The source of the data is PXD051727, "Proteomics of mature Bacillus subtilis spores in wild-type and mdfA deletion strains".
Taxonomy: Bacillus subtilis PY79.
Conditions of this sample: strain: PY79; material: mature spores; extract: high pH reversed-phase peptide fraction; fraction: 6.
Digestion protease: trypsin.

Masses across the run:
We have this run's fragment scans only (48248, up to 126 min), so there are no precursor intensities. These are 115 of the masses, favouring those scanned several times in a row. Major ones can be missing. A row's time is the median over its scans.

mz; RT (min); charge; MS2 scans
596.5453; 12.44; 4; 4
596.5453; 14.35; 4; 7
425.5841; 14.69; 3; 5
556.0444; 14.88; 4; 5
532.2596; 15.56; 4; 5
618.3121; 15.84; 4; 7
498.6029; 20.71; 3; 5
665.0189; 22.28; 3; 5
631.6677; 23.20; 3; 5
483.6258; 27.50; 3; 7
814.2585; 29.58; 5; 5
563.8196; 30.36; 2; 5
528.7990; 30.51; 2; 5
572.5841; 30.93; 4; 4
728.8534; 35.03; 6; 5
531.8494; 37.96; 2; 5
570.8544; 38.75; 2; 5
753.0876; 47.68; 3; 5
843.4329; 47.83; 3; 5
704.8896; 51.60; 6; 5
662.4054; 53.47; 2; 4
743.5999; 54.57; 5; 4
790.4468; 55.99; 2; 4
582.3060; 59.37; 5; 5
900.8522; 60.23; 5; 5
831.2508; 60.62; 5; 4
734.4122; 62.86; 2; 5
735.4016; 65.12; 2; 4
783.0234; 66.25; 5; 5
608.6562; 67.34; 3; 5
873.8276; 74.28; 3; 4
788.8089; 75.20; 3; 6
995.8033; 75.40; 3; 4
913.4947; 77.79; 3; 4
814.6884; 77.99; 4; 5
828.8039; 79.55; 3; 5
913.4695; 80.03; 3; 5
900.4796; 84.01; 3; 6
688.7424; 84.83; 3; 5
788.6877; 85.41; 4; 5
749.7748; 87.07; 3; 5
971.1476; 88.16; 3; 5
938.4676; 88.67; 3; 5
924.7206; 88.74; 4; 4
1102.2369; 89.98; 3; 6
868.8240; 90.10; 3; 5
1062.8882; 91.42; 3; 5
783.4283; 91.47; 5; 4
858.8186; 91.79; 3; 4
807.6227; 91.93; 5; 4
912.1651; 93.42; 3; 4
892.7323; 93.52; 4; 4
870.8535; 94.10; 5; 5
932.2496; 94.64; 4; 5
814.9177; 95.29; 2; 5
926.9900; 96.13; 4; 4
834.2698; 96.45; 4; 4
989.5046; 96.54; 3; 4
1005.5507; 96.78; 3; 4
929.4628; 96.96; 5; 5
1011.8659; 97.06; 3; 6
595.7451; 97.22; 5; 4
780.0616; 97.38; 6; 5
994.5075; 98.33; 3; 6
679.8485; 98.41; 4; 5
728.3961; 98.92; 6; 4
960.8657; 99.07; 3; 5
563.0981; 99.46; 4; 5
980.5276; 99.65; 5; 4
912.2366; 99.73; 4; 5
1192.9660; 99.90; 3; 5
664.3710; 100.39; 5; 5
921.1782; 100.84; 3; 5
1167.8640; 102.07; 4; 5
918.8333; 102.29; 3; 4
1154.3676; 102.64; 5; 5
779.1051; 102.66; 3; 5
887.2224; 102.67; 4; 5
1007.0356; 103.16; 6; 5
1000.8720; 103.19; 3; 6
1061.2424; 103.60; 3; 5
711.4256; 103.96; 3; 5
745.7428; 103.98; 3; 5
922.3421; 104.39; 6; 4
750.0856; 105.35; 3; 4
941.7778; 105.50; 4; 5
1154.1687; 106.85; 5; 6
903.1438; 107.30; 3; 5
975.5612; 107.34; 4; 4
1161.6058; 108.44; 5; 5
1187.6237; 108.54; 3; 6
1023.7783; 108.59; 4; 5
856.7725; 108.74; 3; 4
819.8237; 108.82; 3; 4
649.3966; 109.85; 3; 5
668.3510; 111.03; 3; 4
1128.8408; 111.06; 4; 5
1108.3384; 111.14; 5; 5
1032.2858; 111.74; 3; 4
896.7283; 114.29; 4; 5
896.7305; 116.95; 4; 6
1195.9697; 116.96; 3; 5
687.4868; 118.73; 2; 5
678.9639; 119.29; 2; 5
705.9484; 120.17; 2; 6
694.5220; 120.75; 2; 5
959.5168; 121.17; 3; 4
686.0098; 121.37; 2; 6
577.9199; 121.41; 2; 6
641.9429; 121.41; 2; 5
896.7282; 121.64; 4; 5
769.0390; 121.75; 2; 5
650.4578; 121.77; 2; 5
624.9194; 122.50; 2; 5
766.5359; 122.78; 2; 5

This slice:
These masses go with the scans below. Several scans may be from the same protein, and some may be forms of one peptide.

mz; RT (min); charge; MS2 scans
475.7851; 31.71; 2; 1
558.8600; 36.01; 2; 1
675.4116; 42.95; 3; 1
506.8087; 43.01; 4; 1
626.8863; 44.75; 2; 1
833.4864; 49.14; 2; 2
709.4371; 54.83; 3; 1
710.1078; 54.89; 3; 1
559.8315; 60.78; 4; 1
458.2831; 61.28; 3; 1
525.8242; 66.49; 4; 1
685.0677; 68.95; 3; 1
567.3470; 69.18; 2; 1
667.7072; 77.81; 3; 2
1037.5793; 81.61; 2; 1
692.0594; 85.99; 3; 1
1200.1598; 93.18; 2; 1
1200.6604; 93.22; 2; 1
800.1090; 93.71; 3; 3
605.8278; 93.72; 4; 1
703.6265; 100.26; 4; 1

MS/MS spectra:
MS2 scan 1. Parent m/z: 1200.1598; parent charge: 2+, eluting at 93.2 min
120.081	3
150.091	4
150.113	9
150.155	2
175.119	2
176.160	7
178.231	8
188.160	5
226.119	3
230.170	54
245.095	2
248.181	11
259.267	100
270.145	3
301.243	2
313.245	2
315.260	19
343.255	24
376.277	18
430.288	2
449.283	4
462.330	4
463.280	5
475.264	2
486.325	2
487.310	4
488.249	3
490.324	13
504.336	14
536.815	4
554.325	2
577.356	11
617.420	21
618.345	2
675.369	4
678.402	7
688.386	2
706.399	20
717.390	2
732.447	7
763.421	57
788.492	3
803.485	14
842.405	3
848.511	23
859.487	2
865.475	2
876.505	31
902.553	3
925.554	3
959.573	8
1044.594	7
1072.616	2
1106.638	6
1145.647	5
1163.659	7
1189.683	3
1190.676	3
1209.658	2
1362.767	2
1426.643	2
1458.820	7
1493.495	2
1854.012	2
Suggested sequence: (+229.16)-IFSEGLPATM(+15.99)FGVADIQK(+229.16) at M+1
Match probability: 99%
Source protein: Uncharacterized protein YurT (yurT, O32161)
Peak annotations:
376.277 y1
504.336 y2
617.420 y3
732.447 y4
803.485 y5
902.553 y6
959.573 y7
1106.638 y8
343.255 b1
490.324 b2
577.356 b3
706.399 b4
763.421 b5
876.505 b6
1044.594 b8
1145.647 b9
486.325 y2-H2O
487.310 y2-NH3
1189.683 y9-CH4SO
1458.820 y12-CH4SO
688.386 b4-H2O
315.260 a1
462.330 a2
678.402 a4
848.511 a6
270.145 int(PAT)
120.081 immonium F
230.170 intact tag
1190.676 y9-CH4SO iso1

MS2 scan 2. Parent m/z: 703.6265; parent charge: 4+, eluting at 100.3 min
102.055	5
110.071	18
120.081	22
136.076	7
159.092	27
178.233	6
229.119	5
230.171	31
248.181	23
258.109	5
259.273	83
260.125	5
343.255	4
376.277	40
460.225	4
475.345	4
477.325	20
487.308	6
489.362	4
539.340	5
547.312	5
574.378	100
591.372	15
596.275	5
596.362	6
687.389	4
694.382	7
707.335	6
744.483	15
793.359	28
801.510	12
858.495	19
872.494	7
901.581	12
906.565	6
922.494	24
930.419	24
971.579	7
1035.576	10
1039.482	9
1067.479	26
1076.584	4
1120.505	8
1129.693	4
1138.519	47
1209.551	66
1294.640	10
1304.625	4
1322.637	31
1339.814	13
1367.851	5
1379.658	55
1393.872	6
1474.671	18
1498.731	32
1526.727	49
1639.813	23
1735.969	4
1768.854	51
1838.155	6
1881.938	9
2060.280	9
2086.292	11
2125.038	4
Suggested sequence: (+229.16)-DDAFDHHAAIGFIELWGLPTK(+229.16)
Match probability: 99%
Source protein: Argininosuccinate synthase (argG, O34347)
Peak annotations:
376.277 y1
477.325 y2
574.378 y3
744.483 y5
460.225 b2
793.359 b5
930.419 b6
1067.479 b7
1138.519 b8
1209.551 b9
1322.637 b10
1379.658 b11
1526.727 b12
1639.813 b13
1768.854 b14
1881.938 b15
2125.038 b17
1120.505 b8-H2O
596.275 b9-H2O²⁺
1304.625 b10-H2O
1039.482 a7
1294.640 a10
1498.731 a12
102.055 immonium E
110.071 immonium H
120.081 immonium F
159.092 immonium W
230.171 intact tag

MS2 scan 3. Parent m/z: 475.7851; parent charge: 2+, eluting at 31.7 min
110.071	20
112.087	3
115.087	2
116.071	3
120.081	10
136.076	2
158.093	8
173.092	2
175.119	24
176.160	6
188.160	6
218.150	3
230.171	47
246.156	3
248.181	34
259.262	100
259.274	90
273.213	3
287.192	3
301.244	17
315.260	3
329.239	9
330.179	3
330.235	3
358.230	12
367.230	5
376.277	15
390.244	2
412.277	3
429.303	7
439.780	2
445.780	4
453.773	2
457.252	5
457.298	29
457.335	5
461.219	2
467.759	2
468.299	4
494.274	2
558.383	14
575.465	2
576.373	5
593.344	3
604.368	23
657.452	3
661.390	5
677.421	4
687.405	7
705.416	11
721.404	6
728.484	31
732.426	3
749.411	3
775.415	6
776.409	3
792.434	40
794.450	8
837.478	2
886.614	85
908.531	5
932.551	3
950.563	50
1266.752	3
Suggested sequence: (+229.16)-GAVFTAR
Match probability: 99%
Source protein: Uncharacterized protein YnbB (ynbB, P94479)
Peak annotations:
175.119 y1
246.156 y2
494.274 y4
593.344 y5
287.192 b1
358.230 b2
457.298 b3
604.368 b4
705.416 b5
158.093 y1-NH3
330.179 y3-NH3
687.405 b5-H2O
330.235 a2
429.303 a3
576.373 a4
677.421 a5
950.563 precursor
112.087 immonium R-NH3
120.081 immonium F
230.171 intact tag

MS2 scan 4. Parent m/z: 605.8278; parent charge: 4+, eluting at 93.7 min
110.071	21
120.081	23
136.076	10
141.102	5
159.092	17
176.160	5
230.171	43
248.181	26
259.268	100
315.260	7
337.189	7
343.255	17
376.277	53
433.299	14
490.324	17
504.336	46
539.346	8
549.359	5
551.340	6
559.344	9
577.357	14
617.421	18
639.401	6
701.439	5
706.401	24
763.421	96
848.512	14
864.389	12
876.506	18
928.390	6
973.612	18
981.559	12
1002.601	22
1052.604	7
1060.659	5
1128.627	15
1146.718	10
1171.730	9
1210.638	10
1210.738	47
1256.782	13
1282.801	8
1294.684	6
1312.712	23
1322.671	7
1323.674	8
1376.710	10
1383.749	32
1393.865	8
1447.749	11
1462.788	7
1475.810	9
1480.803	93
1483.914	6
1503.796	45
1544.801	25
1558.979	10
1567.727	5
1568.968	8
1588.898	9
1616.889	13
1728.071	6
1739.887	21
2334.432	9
Suggested sequence: (+229.16)-IFSEGLPATM(+15.99)FGVADIQK(+229.16) and a sodium ion in place of a proton (+21.982 Da), position not fixed by the fragments
Match probability: 90%
Source protein: Uncharacterized protein YurT (yurT, O32161)
Peak annotations:
376.277 y1
504.336 y2
617.421 y3
981.559 y7
1128.627 y8
1376.710 y10
1447.749 y11
1544.801 y12
343.255 b1
490.324 b2
577.357 b3
706.401 b4
763.421 b5
876.506 b6
1312.712 y10-CH4SO
1383.749 y11-CH4SO
1480.803 y12-CH4SO
559.344 b3-H2O
1739.887 b15-CH4SO
315.260 a1
549.359 a3
848.512 a6
120.081 immonium F
230.171 intact tag

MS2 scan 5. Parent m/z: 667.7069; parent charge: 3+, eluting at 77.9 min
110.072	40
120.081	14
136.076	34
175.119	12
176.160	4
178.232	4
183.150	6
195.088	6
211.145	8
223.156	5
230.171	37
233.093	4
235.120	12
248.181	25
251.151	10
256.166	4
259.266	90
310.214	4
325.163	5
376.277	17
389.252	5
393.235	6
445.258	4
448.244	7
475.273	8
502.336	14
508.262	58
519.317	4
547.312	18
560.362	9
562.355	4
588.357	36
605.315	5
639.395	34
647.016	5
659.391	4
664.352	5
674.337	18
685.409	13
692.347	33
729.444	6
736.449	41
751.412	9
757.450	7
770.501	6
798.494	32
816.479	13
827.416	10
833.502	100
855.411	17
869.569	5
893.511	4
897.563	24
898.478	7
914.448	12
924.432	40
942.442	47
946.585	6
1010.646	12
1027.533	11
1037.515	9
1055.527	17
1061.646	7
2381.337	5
Suggested sequence: (+229.16)-YDPSYSLIPPHLTLR
Match probability: 99%
Source protein: Putative phosphoesterase YjcG (yjcG, O31629)
Peak annotations:
175.119 y1
389.252 y3
502.336 y4
639.395 y5
736.449 y6
833.502 y7
946.585 y8
393.235 b1
508.262 b2
605.315 b3
692.347 b4
855.411 b5
942.442 b6
1055.527 b7
816.479 y7-NH3
674.337 b4-H2O
924.432 b6-H2O
1037.515 b7-H2O
664.352 a4
827.416 a5
914.448 a6
1027.533 a7
183.150 int(IP-CO)
211.145 int(IP)
223.156 int(HL-CO)
235.120 int(PH)
251.151 int(HL)
445.258 int(IPPH)
659.391 int(PPHLTL)
110.072 immonium H
136.076 immonium Y
230.171 intact tag

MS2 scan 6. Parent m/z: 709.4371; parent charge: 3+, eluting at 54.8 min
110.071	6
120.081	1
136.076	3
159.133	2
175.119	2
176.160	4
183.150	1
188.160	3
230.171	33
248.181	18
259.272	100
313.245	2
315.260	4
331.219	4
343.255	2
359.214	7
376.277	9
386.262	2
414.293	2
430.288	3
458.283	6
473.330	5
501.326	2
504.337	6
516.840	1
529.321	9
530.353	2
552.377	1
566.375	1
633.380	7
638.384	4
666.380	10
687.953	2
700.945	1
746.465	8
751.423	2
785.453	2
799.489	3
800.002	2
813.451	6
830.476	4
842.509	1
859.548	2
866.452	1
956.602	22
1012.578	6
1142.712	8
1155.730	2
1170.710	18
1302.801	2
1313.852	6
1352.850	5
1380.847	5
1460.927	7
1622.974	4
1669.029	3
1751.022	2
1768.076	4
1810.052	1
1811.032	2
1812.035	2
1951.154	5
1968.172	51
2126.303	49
Suggested sequence: (+229.16)-EVAHFK(+229.16)PIIEQK(+229.16)
Match probability: 99%
Source protein: Argininosuccinate synthase (argG, O34347)
Peak annotations:
376.277 y1
504.337 y2
633.380 y3
746.465 y4
859.548 y5
956.602 y6
1313.852 y7
1460.927 y8
1669.029 y10
359.214 b1
458.283 b2
529.321 b3
666.380 b4
813.451 b5
1170.710 b6
1380.847 b8
1622.974 b10
1751.022 b11
331.219 a1
430.288 a2
501.326 a3
638.384 a4
785.453 a5
1142.712 a6
1352.850 a8
2126.303 precursor
110.071 immonium H
120.081 immonium F
230.171 intact tag

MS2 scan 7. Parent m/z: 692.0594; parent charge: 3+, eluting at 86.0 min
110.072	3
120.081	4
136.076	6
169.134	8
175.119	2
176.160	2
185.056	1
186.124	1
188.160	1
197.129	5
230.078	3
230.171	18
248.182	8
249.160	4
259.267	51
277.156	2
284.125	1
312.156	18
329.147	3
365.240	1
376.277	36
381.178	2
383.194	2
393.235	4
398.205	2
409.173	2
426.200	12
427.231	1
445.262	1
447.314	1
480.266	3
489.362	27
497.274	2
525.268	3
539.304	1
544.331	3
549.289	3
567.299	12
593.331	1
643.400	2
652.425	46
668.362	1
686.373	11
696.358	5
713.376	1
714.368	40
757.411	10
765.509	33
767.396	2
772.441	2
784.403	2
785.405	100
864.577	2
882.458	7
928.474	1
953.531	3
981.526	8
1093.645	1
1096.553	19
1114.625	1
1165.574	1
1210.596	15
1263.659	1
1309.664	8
Suggested sequence: (+229.16)-YSSFAPVN(+0.98)NVIYIK(+229.16)
Match probability: 90%
Next best: (+229.16)-YSSFAPVNN(+0.98)VIYIK(+229.16) 5%
The doubt is over which residue is modified.
Source protein: Putative phosphoesterase YjcG (yjcG, O31629)
Peak annotations for the leading candidate:
376.277 y1
489.362 y2
652.425 y3
765.509 y4
864.577 y5
1093.645 y7
393.235 b1
480.266 b2
567.299 b3
714.368 b4
785.405 b5
882.458 b6
981.526 b7
1096.553 b8
1210.596 b9
1309.664 b10
549.289 b3-H2O
696.358 b4-H2O
767.396 b5-H2O
365.240 a1
539.304 a3
686.373 a4
757.411 a5
953.531 a7
169.134 int(PV-CO)
197.129 int(PV)
230.078 int(N(+0.98)N)
249.160 int(IY-CO)
277.156 int(IY)
312.156 int(PVN(+0.98))
329.147 int(VN(+0.98)N)
383.194 int(APVN(+0.98))
426.200 int(PVN(+0.98)N)
525.268 int(PVN(+0.98)NV)
120.081 immonium F
136.076 immonium Y
230.171 intact tag

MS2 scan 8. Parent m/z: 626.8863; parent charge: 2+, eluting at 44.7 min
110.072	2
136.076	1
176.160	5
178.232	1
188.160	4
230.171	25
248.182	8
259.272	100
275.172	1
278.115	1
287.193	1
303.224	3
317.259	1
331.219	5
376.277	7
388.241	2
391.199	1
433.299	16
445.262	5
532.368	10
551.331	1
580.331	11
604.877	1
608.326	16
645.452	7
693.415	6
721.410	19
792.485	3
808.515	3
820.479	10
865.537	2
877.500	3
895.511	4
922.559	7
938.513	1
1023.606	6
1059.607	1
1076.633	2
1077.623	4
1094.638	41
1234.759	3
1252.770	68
Suggested sequence: (+229.16)-TGGYLVGK(+229.16)
Match probability: 99%
Source protein: Uncharacterized protein YnbB (ynbB, P94479)
Peak annotations:
376.277 y1
433.299 y2
532.368 y3
645.452 y4
808.515 y5
865.537 y6
922.559 y7
331.219 b1
388.241 b2
445.262 b3
608.326 b4
721.410 b5
820.479 b6
877.500 b7
303.224 a1
580.331 a4
693.415 a5
792.485 a6
1252.770 precursor
278.115 int(GGY)
391.199 int(GGYL)
136.076 immonium Y
230.171 intact tag

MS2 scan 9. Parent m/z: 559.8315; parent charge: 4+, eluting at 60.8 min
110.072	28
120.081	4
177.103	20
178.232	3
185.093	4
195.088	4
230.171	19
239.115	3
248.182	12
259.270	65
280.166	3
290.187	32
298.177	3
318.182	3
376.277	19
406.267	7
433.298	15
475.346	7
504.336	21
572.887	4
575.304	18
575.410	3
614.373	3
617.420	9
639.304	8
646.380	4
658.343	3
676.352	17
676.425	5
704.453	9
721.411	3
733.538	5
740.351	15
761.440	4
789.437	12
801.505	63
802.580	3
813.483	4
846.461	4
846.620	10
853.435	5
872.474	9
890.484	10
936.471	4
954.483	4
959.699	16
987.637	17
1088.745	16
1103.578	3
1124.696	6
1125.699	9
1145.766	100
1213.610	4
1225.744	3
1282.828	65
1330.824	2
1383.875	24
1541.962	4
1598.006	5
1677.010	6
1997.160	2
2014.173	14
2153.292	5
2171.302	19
Suggested sequence: (+229.16)-M(+15.99)FDTLTHGELLK(+229.16)K(+229.16)
Match probability: 99%
Source protein: Uncharacterized protein YnbB (ynbB, P94479)
Peak annotations:
376.277 y1
733.538 y2
846.620 y3
959.699 y4
1088.745 y5
1145.766 y6
1282.828 y7
1383.875 y8
1598.006 y10
639.304 b3
740.351 b4
853.435 b5
954.483 b6
575.304 b3-CH4SO
676.352 b4-CH4SO
789.437 b5-CH4SO
890.484 b6-CH4SO
936.471 b6-H2O
1213.610 b9-CH4SO
110.072 immonium H
120.081 immonium F
230.171 intact tag

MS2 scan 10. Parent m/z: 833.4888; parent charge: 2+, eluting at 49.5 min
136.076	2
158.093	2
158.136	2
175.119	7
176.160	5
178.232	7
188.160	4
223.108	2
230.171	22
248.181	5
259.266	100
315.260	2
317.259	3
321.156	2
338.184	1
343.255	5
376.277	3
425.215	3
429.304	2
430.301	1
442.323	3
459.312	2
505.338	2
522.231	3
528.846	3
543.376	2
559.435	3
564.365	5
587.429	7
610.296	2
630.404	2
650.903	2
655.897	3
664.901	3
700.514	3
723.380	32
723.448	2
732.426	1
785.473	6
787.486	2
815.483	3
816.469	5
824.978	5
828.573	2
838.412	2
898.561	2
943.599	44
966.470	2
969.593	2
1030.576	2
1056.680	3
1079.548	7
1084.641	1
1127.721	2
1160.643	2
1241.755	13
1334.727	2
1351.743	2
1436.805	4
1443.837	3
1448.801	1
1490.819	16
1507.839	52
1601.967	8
Suggested sequence: (+229.16)-K(+229.16)LQDLANSYR
Match probability: 99%
Source protein: Putative phosphoesterase YjcG (yjcG, O31629)
Peak annotations:
175.119 y1
338.184 y2
425.215 y3
610.296 y5
723.380 y6
838.412 y7
966.470 y8
1079.548 y9
587.429 b1
700.514 b2
828.573 b3
943.599 b4
1056.680 b5
528.846 b5²⁺
1127.721 b6
564.365 b6²⁺
1241.755 b7
664.901 b8²⁺
158.093 y1-NH3
321.156 y2-NH3
522.231 y4-NH3
655.897 b8-H2O²⁺
559.435 a1
824.978 precursor-NH3²⁺
136.076 immonium Y
230.171 intact tag
Looks chimeric with: (+229.16)-LVTSANTGGIM(+15.99)K(+229.16) [z=2] - y1 376.277, b2 442.323, b3 543.376, b4 630.404, b6 815.483, b9 1030.576

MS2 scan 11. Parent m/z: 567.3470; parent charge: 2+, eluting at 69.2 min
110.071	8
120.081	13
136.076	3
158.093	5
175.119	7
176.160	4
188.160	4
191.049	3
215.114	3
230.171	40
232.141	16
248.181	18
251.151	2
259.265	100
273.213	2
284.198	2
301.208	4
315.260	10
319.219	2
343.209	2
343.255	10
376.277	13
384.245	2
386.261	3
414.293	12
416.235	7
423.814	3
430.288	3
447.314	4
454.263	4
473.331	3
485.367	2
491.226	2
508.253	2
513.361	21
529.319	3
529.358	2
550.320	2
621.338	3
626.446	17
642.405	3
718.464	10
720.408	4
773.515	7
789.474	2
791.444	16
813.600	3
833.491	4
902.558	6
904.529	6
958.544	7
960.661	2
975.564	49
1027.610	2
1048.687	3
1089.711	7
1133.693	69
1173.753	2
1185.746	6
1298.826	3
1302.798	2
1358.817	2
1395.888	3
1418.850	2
Suggested sequence: (+229.16)-IAVIFEGR
Match probability: 99%
Source protein: Guanosine import ATP-binding protein NupO (nupO, O05253)
Peak annotations:
175.119 y1
232.141 y2
508.253 y4
621.338 y5
720.408 y6
791.444 y7
343.255 b1
414.293 b2
513.361 b3
626.446 b4
773.515 b5
902.558 b6
158.093 y1-NH3
215.114 y2-NH3
491.226 y4-NH3
315.260 a1
485.367 a3
1133.693 precursor
284.198 int(AVI)
120.081 immonium F
230.171 intact tag

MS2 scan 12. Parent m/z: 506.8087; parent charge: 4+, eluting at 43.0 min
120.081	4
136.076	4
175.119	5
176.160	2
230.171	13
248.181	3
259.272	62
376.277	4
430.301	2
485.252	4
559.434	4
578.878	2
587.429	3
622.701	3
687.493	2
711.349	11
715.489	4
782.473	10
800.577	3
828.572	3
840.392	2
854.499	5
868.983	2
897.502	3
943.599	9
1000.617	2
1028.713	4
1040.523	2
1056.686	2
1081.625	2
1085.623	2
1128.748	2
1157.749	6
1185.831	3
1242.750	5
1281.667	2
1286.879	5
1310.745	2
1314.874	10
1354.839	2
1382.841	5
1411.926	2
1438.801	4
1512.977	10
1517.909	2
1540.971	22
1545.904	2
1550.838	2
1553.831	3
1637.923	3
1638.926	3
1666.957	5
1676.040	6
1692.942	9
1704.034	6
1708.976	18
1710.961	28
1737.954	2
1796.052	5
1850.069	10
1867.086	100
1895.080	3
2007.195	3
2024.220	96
Against scan 10, this peptide measures about 358.24 Da heavier. Shared peaks include that scan's b1, b3, b4 and b5. Moved by the same mass: that scan's y6 to 1081.625 (y7 here).
Suggested sequence: (+229.16)-K(+229.16)LQDLAN(+0.98)SYRK(+229.16)
Match probability: 90%
Source protein: Putative phosphoesterase YjcG (yjcG, O31629)
Peak annotations:
376.277 y1
782.473 y4
897.502 y5
1081.625 y7
587.429 b1
828.572 b3
943.599 b4
1056.686 b5
1242.750 b7
559.434 a1
800.577 a3
2024.220 precursor
136.076 immonium Y
230.171 intact tag

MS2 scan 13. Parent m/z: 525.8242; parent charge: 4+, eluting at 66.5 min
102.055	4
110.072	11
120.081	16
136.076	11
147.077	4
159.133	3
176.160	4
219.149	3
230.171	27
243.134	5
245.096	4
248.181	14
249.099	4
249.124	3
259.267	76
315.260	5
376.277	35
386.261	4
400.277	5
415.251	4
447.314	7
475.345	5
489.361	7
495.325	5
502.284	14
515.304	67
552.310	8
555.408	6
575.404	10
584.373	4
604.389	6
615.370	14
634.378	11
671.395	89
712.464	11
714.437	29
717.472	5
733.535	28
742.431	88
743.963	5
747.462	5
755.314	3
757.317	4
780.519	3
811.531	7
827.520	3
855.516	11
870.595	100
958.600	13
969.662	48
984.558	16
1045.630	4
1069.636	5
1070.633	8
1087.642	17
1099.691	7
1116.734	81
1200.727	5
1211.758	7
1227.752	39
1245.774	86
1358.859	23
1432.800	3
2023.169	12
Suggested sequence: (+229.16)-GLDVGAIEFVHK(+229.16)K(+229.16)
Match probability: 99%
Source protein: Guanosine import ATP-binding protein NupO (nupO, O05253)
Peak annotations:
376.277 y1
733.535 y2
870.595 y3
969.662 y4
1116.734 y5
1245.774 y6
1358.859 y7
743.963 y9²⁺
400.277 b2
515.304 b3
671.395 b5
742.431 b6
855.516 b7
984.558 b8
714.437 a6
827.520 a7
243.134 int(IE)
495.325 int(HK(+229.16))
102.055 immonium E
110.072 immonium H
120.081 immonium F
230.171 intact tag

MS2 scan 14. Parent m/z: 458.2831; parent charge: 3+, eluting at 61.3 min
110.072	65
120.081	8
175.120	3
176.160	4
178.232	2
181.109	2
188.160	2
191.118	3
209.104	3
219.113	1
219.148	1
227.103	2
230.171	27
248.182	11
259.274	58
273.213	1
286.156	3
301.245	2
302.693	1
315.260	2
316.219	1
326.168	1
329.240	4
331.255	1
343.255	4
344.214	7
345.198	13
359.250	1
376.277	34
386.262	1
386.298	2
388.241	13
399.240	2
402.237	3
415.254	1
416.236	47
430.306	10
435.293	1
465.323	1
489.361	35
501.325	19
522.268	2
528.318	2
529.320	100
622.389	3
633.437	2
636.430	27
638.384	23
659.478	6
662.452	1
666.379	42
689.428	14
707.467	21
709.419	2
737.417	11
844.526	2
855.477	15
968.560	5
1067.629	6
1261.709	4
Suggested sequence: (+229.16)-DALHAFLK(+229.16)
Match probability: 99%
Source protein: Argininosuccinate synthase (argG, O34347)
Peak annotations:
376.277 y1
489.361 y2
636.430 y3
707.467 y4
844.526 y5
345.198 b1
416.236 b2
529.320 b3
666.379 b4
737.417 b5
359.250 y1-NH3
388.241 a2
501.325 a3
638.384 a4
709.419 a5
181.109 int(HA-CO)
191.118 int(AF-CO)
209.104 int(HA)
219.113 int(AF)
110.072 immonium H
120.081 immonium F
230.171 intact tag

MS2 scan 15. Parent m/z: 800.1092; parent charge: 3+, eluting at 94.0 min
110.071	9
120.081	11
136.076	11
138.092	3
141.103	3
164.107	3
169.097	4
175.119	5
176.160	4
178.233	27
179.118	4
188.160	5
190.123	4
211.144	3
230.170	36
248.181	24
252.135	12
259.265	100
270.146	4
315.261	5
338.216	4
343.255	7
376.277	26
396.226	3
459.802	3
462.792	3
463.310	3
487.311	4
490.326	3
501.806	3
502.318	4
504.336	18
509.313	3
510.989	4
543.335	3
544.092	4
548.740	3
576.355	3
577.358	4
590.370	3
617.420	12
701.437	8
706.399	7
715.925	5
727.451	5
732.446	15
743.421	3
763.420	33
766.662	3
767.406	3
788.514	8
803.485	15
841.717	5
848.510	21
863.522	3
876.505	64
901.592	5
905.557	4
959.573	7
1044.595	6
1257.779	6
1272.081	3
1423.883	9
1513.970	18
Relative to scan 4, the neutral mass is about 21.98 Da lighter. Shared peaks include that scan's b2, b3, b4, b5, b6, y1, y2 and y3. Moved by the same mass: scan 4's y7 to 959.573.
Suggested sequence: (+229.16)-IFSEGLPATM(+15.99)FGVADIQK(+229.16)
Match probability: 99%
Source protein: Uncharacterized protein YurT (yurT, O32161)
Peak annotations:
376.277 y1
504.336 y2
617.420 y3
732.446 y4
803.485 y5
959.573 y7
343.255 b1
490.326 b2
577.358 b3
706.399 b4
763.420 b5
876.505 b6
1044.595 b8
487.311 y2-NH3
315.261 a1
848.510 a6
252.135 int(PAT-H2O)
270.146 int(PAT)
120.081 immonium F
230.170 intact tag

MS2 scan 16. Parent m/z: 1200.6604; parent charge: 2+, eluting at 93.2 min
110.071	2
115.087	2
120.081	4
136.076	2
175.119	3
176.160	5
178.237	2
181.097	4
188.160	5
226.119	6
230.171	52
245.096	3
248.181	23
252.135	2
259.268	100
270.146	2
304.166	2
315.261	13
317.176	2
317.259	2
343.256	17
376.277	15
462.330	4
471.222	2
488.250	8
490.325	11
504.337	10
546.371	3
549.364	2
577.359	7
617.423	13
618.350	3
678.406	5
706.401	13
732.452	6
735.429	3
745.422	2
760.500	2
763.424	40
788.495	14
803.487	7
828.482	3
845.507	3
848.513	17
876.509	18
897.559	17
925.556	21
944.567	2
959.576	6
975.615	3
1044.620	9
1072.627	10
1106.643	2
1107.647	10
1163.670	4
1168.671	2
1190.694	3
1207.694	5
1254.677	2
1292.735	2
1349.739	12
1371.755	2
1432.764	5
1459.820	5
Suggested sequence: (+229.16)-IFSEGLPATM(+15.99)FGVADIQK(+229.16) at M+2
Match probability: 98%
Source protein: Uncharacterized protein YurT (yurT, O32161)
Peak annotations:
376.277 y1
504.337 y2
617.423 y3
732.452 y4
803.487 y5
959.576 y7
1106.643 y8
343.256 b1
490.325 b2
577.359 b3
706.401 b4
763.424 b5
876.509 b6
315.261 a1
462.330 a2
549.364 a3
678.406 a4
735.429 a5
848.513 a6
252.135 int(PAT-H2O)
270.146 int(PAT)
304.166 int(FGV)
120.081 immonium F
230.171 intact tag
1107.647 y8 iso1

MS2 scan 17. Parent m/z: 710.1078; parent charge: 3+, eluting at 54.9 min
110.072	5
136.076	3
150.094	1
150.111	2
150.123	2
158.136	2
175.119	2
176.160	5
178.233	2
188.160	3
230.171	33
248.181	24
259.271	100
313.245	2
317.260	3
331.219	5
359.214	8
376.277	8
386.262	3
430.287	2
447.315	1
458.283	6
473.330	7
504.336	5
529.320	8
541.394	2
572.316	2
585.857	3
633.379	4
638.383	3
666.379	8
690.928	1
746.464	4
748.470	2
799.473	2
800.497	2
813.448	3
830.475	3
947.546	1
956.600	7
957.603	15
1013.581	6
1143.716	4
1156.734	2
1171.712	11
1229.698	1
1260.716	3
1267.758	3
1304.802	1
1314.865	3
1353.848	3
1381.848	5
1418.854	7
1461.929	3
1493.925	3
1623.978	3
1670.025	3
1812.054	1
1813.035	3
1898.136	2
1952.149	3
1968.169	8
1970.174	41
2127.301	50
Suggested sequence: (+229.16)-EVAHFK(+229.16)PIIEQK(+229.16) at M+2
Match probability: 99%
Source protein: Argininosuccinate synthase (argG, O34347)
Peak annotations:
376.277 y1
504.336 y2
633.379 y3
746.464 y4
956.600 y6
359.214 b1
458.283 b2
529.320 b3
666.379 b4
813.448 b5
585.857 b6²⁺
1267.758 b7
690.928 b8²⁺
1493.925 b9
331.219 a1
430.287 a2
638.383 a4
110.072 immonium H
230.171 intact tag
957.603 y6 iso1

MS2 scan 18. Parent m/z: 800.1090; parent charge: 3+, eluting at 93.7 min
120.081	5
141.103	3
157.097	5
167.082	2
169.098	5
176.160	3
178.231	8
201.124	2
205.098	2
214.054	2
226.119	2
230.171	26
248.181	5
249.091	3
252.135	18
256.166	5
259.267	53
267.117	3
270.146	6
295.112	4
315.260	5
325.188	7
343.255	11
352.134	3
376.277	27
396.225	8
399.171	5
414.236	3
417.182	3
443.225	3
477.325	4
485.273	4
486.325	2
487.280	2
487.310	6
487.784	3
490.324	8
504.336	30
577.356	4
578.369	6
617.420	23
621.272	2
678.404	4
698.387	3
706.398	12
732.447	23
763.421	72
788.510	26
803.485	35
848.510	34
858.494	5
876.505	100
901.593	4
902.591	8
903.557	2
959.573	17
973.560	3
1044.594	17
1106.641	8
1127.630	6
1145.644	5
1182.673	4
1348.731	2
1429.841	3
Same precursor as scan 15 and at about the same time. The peaks in common include scan 15's b6, b8, y1, y2, y3, y4, y5 and y7.
Suggested sequence: (+229.16)-IFSEGLPATM(+15.99)FGVADIQK(+229.16)
Match probability: 99%
Source protein: Uncharacterized protein YurT (yurT, O32161)
Peak annotations:
376.277 y1
504.336 y2
617.420 y3
732.447 y4
803.485 y5
959.573 y7
1106.641 y8
343.255 b1
490.324 b2
577.356 b3
706.398 b4
763.421 b5
876.505 b6
973.560 b7
1044.594 b8
1145.644 b9
486.325 y2-H2O
487.310 y2-NH3
858.494 b6-H2O
1127.630 b9-H2O
315.260 a1
678.404 a4
848.510 a6
141.103 int(PA-CO)
157.097 int(GV)
169.098 int(PA)
205.098 int(FG)
249.091 int(TM(+15.99))
252.135 int(PAT-H2O)
267.117 int(M(+15.99)F-CO)
270.146 int(PAT)
295.112 int(M(+15.99)F)
352.134 int(M(+15.99)FG)
417.182 int(PATM(+15.99))
621.272 int(PATM(+15.99)FG)
120.081 immonium F
230.171 intact tag

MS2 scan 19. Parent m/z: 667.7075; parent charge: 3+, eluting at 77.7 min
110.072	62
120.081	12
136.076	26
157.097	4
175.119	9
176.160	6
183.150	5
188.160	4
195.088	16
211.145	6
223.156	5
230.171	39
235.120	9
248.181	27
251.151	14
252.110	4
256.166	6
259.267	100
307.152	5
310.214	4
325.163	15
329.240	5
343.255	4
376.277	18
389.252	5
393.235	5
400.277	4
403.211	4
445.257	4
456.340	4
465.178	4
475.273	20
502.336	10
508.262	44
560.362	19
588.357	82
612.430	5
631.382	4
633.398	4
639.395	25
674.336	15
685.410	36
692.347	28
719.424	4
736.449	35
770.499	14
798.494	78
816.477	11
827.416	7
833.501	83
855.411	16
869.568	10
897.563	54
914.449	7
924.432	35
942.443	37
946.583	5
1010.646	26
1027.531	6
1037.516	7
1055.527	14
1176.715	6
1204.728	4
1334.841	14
Same precursor as scan 5 and at about the same time. The peaks in common include that scan's b7, y1, y3, y4, y5, y6, y7 and y8.
Suggested sequence: (+229.16)-YDPSYSLIPPHLTLR
Match probability: 99%
Source protein: Putative phosphoesterase YjcG (yjcG, O31629)
Peak annotations:
175.119 y1
389.252 y3
502.336 y4
639.395 y5
736.449 y6
833.501 y7
946.583 y8
393.235 b1
508.262 b2
692.347 b4
855.411 b5
942.443 b6
1055.527 b7
719.424 y6-NH3
816.477 y7-NH3
674.336 b4-H2O
924.432 b6-H2O
1037.516 b7-H2O
827.416 a5
914.449 a6
1027.531 a7
445.257 int(IPPH)
110.072 immonium H
136.076 immonium Y
230.171 intact tag

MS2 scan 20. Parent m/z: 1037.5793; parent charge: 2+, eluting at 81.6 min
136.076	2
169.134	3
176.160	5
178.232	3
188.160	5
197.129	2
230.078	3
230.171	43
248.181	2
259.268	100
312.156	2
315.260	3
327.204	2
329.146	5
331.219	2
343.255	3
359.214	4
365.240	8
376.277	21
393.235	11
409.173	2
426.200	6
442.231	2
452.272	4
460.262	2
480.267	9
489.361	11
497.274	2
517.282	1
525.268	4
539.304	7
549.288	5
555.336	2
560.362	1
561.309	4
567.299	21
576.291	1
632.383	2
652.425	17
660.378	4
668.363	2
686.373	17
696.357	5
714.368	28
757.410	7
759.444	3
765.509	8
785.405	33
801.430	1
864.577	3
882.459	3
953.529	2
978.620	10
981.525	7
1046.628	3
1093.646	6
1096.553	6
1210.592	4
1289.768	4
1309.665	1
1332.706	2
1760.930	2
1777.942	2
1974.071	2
Same neutral mass as scan 7, in a different charge state, but 4 min earlier. Shared peaks include scan 7's b9, b10, y1, y2, y3, y4, y5 and y7.
Suggested sequence: (+229.16)-YSSFAPVN(+0.98)NVIYIK(+229.16)
Match probability: 99%
Source protein: Putative phosphoesterase YjcG (yjcG, O31629)
Peak annotations:
376.277 y1
489.361 y2
652.425 y3
765.509 y4
864.577 y5
978.620 y6
1093.646 y7
1289.768 y9
393.235 b1
480.267 b2
567.299 b3
714.368 b4
785.405 b5
882.459 b6
981.525 b7
1096.553 b8
1210.592 b9
1309.665 b10
549.288 b3-H2O
696.357 b4-H2O
365.240 a1
452.272 a2
539.304 a3
686.373 a4
757.410 a5
953.529 a7
169.134 int(PV-CO)
197.129 int(PV)
230.078 int(N(+0.98)N)
312.156 int(PVN(+0.98))
327.204 int(NVI)
329.146 int(VN(+0.98)N)
426.200 int(PVN(+0.98)N)
442.231 int(N(+0.98)NVI)
525.268 int(PVN(+0.98)NV)
136.076 immonium Y
230.171 intact tag

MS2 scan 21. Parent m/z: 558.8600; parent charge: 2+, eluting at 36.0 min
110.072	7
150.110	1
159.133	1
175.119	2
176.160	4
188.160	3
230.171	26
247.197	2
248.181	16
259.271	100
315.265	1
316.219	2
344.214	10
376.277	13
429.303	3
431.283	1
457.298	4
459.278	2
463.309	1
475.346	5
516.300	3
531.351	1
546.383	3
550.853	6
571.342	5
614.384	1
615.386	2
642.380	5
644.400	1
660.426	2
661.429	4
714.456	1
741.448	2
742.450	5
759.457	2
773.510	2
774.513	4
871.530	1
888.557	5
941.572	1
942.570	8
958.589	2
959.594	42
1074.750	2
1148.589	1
Suggested sequence: (+229.16)-AGVNAVK(+229.16)
Match probability: 90%
Source protein: Phage tail tape measure protein (QL281_04730, A0AAQ3ESD8)
Peak annotations:
376.277 y1
475.346 y2
546.383 y3
660.426 y4
457.298 b3
571.342 b4
642.380 b5
741.448 b6
429.303 a3
614.384 a5
230.171 intact tag

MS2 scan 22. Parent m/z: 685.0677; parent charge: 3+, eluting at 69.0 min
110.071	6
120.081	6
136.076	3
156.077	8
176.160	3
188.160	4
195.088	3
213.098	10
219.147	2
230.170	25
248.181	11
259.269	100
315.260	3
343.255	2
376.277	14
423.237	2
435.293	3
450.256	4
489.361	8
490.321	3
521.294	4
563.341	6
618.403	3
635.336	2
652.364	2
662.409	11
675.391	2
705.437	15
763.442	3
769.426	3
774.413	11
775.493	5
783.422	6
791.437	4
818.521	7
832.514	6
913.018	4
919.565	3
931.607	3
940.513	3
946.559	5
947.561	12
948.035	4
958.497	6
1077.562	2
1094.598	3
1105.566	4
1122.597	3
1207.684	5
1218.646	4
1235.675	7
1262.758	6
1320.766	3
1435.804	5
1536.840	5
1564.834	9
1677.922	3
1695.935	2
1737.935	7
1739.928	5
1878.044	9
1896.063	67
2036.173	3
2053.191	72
Suggested sequence: (+229.16)-GYANRPSFLISEIK(+229.16)
Match probability: 99%
Source protein: Uncharacterized protein YnbB (ynbB, P94479)
Peak annotations:
376.277 y1
489.361 y2
618.403 y3
705.437 y4
818.521 y5
931.607 y6
1262.758 y9
450.256 b2
521.294 b3
635.336 b4
791.437 b5
1122.597 b8
1235.675 b9
1435.804 b11
1564.834 b12
1677.922 b13
774.413 b5-NH3
958.497 b7-NH3
1105.566 b8-NH3
1218.646 b9-NH3
763.442 a5
1094.598 a8
1207.684 a9
1536.840 a12
2053.191 precursor
120.081 immonium F
136.076 immonium Y
230.170 intact tag

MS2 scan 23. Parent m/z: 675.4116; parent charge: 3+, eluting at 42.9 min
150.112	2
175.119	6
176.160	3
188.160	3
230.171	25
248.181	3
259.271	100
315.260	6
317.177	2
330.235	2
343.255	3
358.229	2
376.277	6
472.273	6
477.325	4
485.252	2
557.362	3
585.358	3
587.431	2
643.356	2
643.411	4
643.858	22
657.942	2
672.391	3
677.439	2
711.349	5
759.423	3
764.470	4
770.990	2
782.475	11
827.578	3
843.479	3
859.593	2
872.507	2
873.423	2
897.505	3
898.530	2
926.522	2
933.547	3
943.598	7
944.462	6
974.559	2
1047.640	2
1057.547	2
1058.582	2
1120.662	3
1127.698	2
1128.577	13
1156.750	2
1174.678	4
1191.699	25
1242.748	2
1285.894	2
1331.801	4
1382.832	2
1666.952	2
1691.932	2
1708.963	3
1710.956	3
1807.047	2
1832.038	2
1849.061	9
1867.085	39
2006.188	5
The same neutral mass as scan 12, at another charge and at about the same time. Shared peaks include scan 12's b1, b4, b7, y1, y4 and y5.
Suggested sequence: (+229.16)-K(+229.16)LQDLAN(+0.98)SYRK(+229.16)
Match probability: 65%
Next best: anything else 35%
Source protein: Putative phosphoesterase YjcG (yjcG, O31629), if the peptide is right
Peak annotations:
376.277 y1
782.475 y4
897.505 y5
587.431 b1
943.598 b4
1242.748 b7
764.470 y4-H2O
230.171 intact tag

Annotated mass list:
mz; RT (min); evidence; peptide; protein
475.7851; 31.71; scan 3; (+229.16)-GAVFTAR; ynbB
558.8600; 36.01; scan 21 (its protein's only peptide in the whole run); (+229.16)-AGVNAVK(+229.16); Phage tail tape measure protein (A0AAQ3ESD8) (rests on one peptide)
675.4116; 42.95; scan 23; (+229.16)-K(+229.16)LQDLAN(+0.98)SYRK(+229.16) (uncertain); yjcG, if the peptide is right
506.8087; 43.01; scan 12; (+229.16)-K(+229.16)LQDLAN(+0.98)SYRK(+229.16); yjcG
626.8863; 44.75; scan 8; (+229.16)-TGGYLVGK(+229.16); ynbB
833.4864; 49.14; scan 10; (+229.16)-K(+229.16)LQDLANSYR; yjcG
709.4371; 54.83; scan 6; (+229.16)-EVAHFK(+229.16)PIIEQK(+229.16); argG
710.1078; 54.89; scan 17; (+229.16)-EVAHFK(+229.16)PIIEQK(+229.16) at M+2; argG
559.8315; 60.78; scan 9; (+229.16)-M(+15.99)FDTLTHGELLK(+229.16)K(+229.16); ynbB
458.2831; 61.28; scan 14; (+229.16)-DALHAFLK(+229.16); argG
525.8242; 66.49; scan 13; (+229.16)-GLDVGAIEFVHK(+229.16)K(+229.16); nupO
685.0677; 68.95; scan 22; (+229.16)-GYANRPSFLISEIK(+229.16); ynbB
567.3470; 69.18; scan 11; (+229.16)-IAVIFEGR; nupO
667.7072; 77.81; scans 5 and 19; (+229.16)-YDPSYSLIPPHLTLR; yjcG
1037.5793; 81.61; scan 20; (+229.16)-YSSFAPVN(+0.98)NVIYIK(+229.16); yjcG
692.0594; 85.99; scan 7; (+229.16)-YSSFAPVN(+0.98)NVIYIK(+229.16) (site uncertain); yjcG
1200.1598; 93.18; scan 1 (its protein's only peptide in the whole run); (+229.16)-IFSEGLPATM(+15.99)FGVADIQK(+229.16) at M+1; yurT (rests on one peptide)
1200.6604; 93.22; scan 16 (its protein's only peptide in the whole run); (+229.16)-IFSEGLPATM(+15.99)FGVADIQK(+229.16) at M+2; yurT (rests on one peptide)
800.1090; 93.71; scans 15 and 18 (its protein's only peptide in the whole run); (+229.16)-IFSEGLPATM(+15.99)FGVADIQK(+229.16); yurT (rests on one peptide)
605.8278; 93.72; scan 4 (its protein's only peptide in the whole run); (+229.16)-IFSEGLPATM(+15.99)FGVADIQK(+229.16), carrying a sodium ion in place of a proton (+21.982 Da) at an undetermined site; yurT (rests on one peptide)
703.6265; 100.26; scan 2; (+229.16)-DDAFDHHAAIGFIELWGLPTK(+229.16); argG

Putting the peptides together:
- Scans 2, 6, 14 and 17: 3 peptides of Argininosuccinate synthase (argG, O34347). These scans cover residues 295-306, 322-329 and 370-390 of its 403 residues.
- Scans 3, 8, 9 and 22: 4 peptides of Uncharacterized protein YnbB (ynbB, P94479). These scans cover residues 1-13, 177-190, 243-250 and 297-303 of its 421 residues.
- Scans 5, 7, 10, 12, 19 and 20: 4 peptides of Putative phosphoesterase YjcG (yjcG, O31629). These scans cover residues 12-22, 24-38 and 72-85 of its 171 residues. Scan 23 may belong here too.
- Scans 11 and 13: 2 peptides of Guanosine import ATP-binding protein NupO (nupO, O05253). These scans cover residues 431-443 and 471-478 of its 510 residues.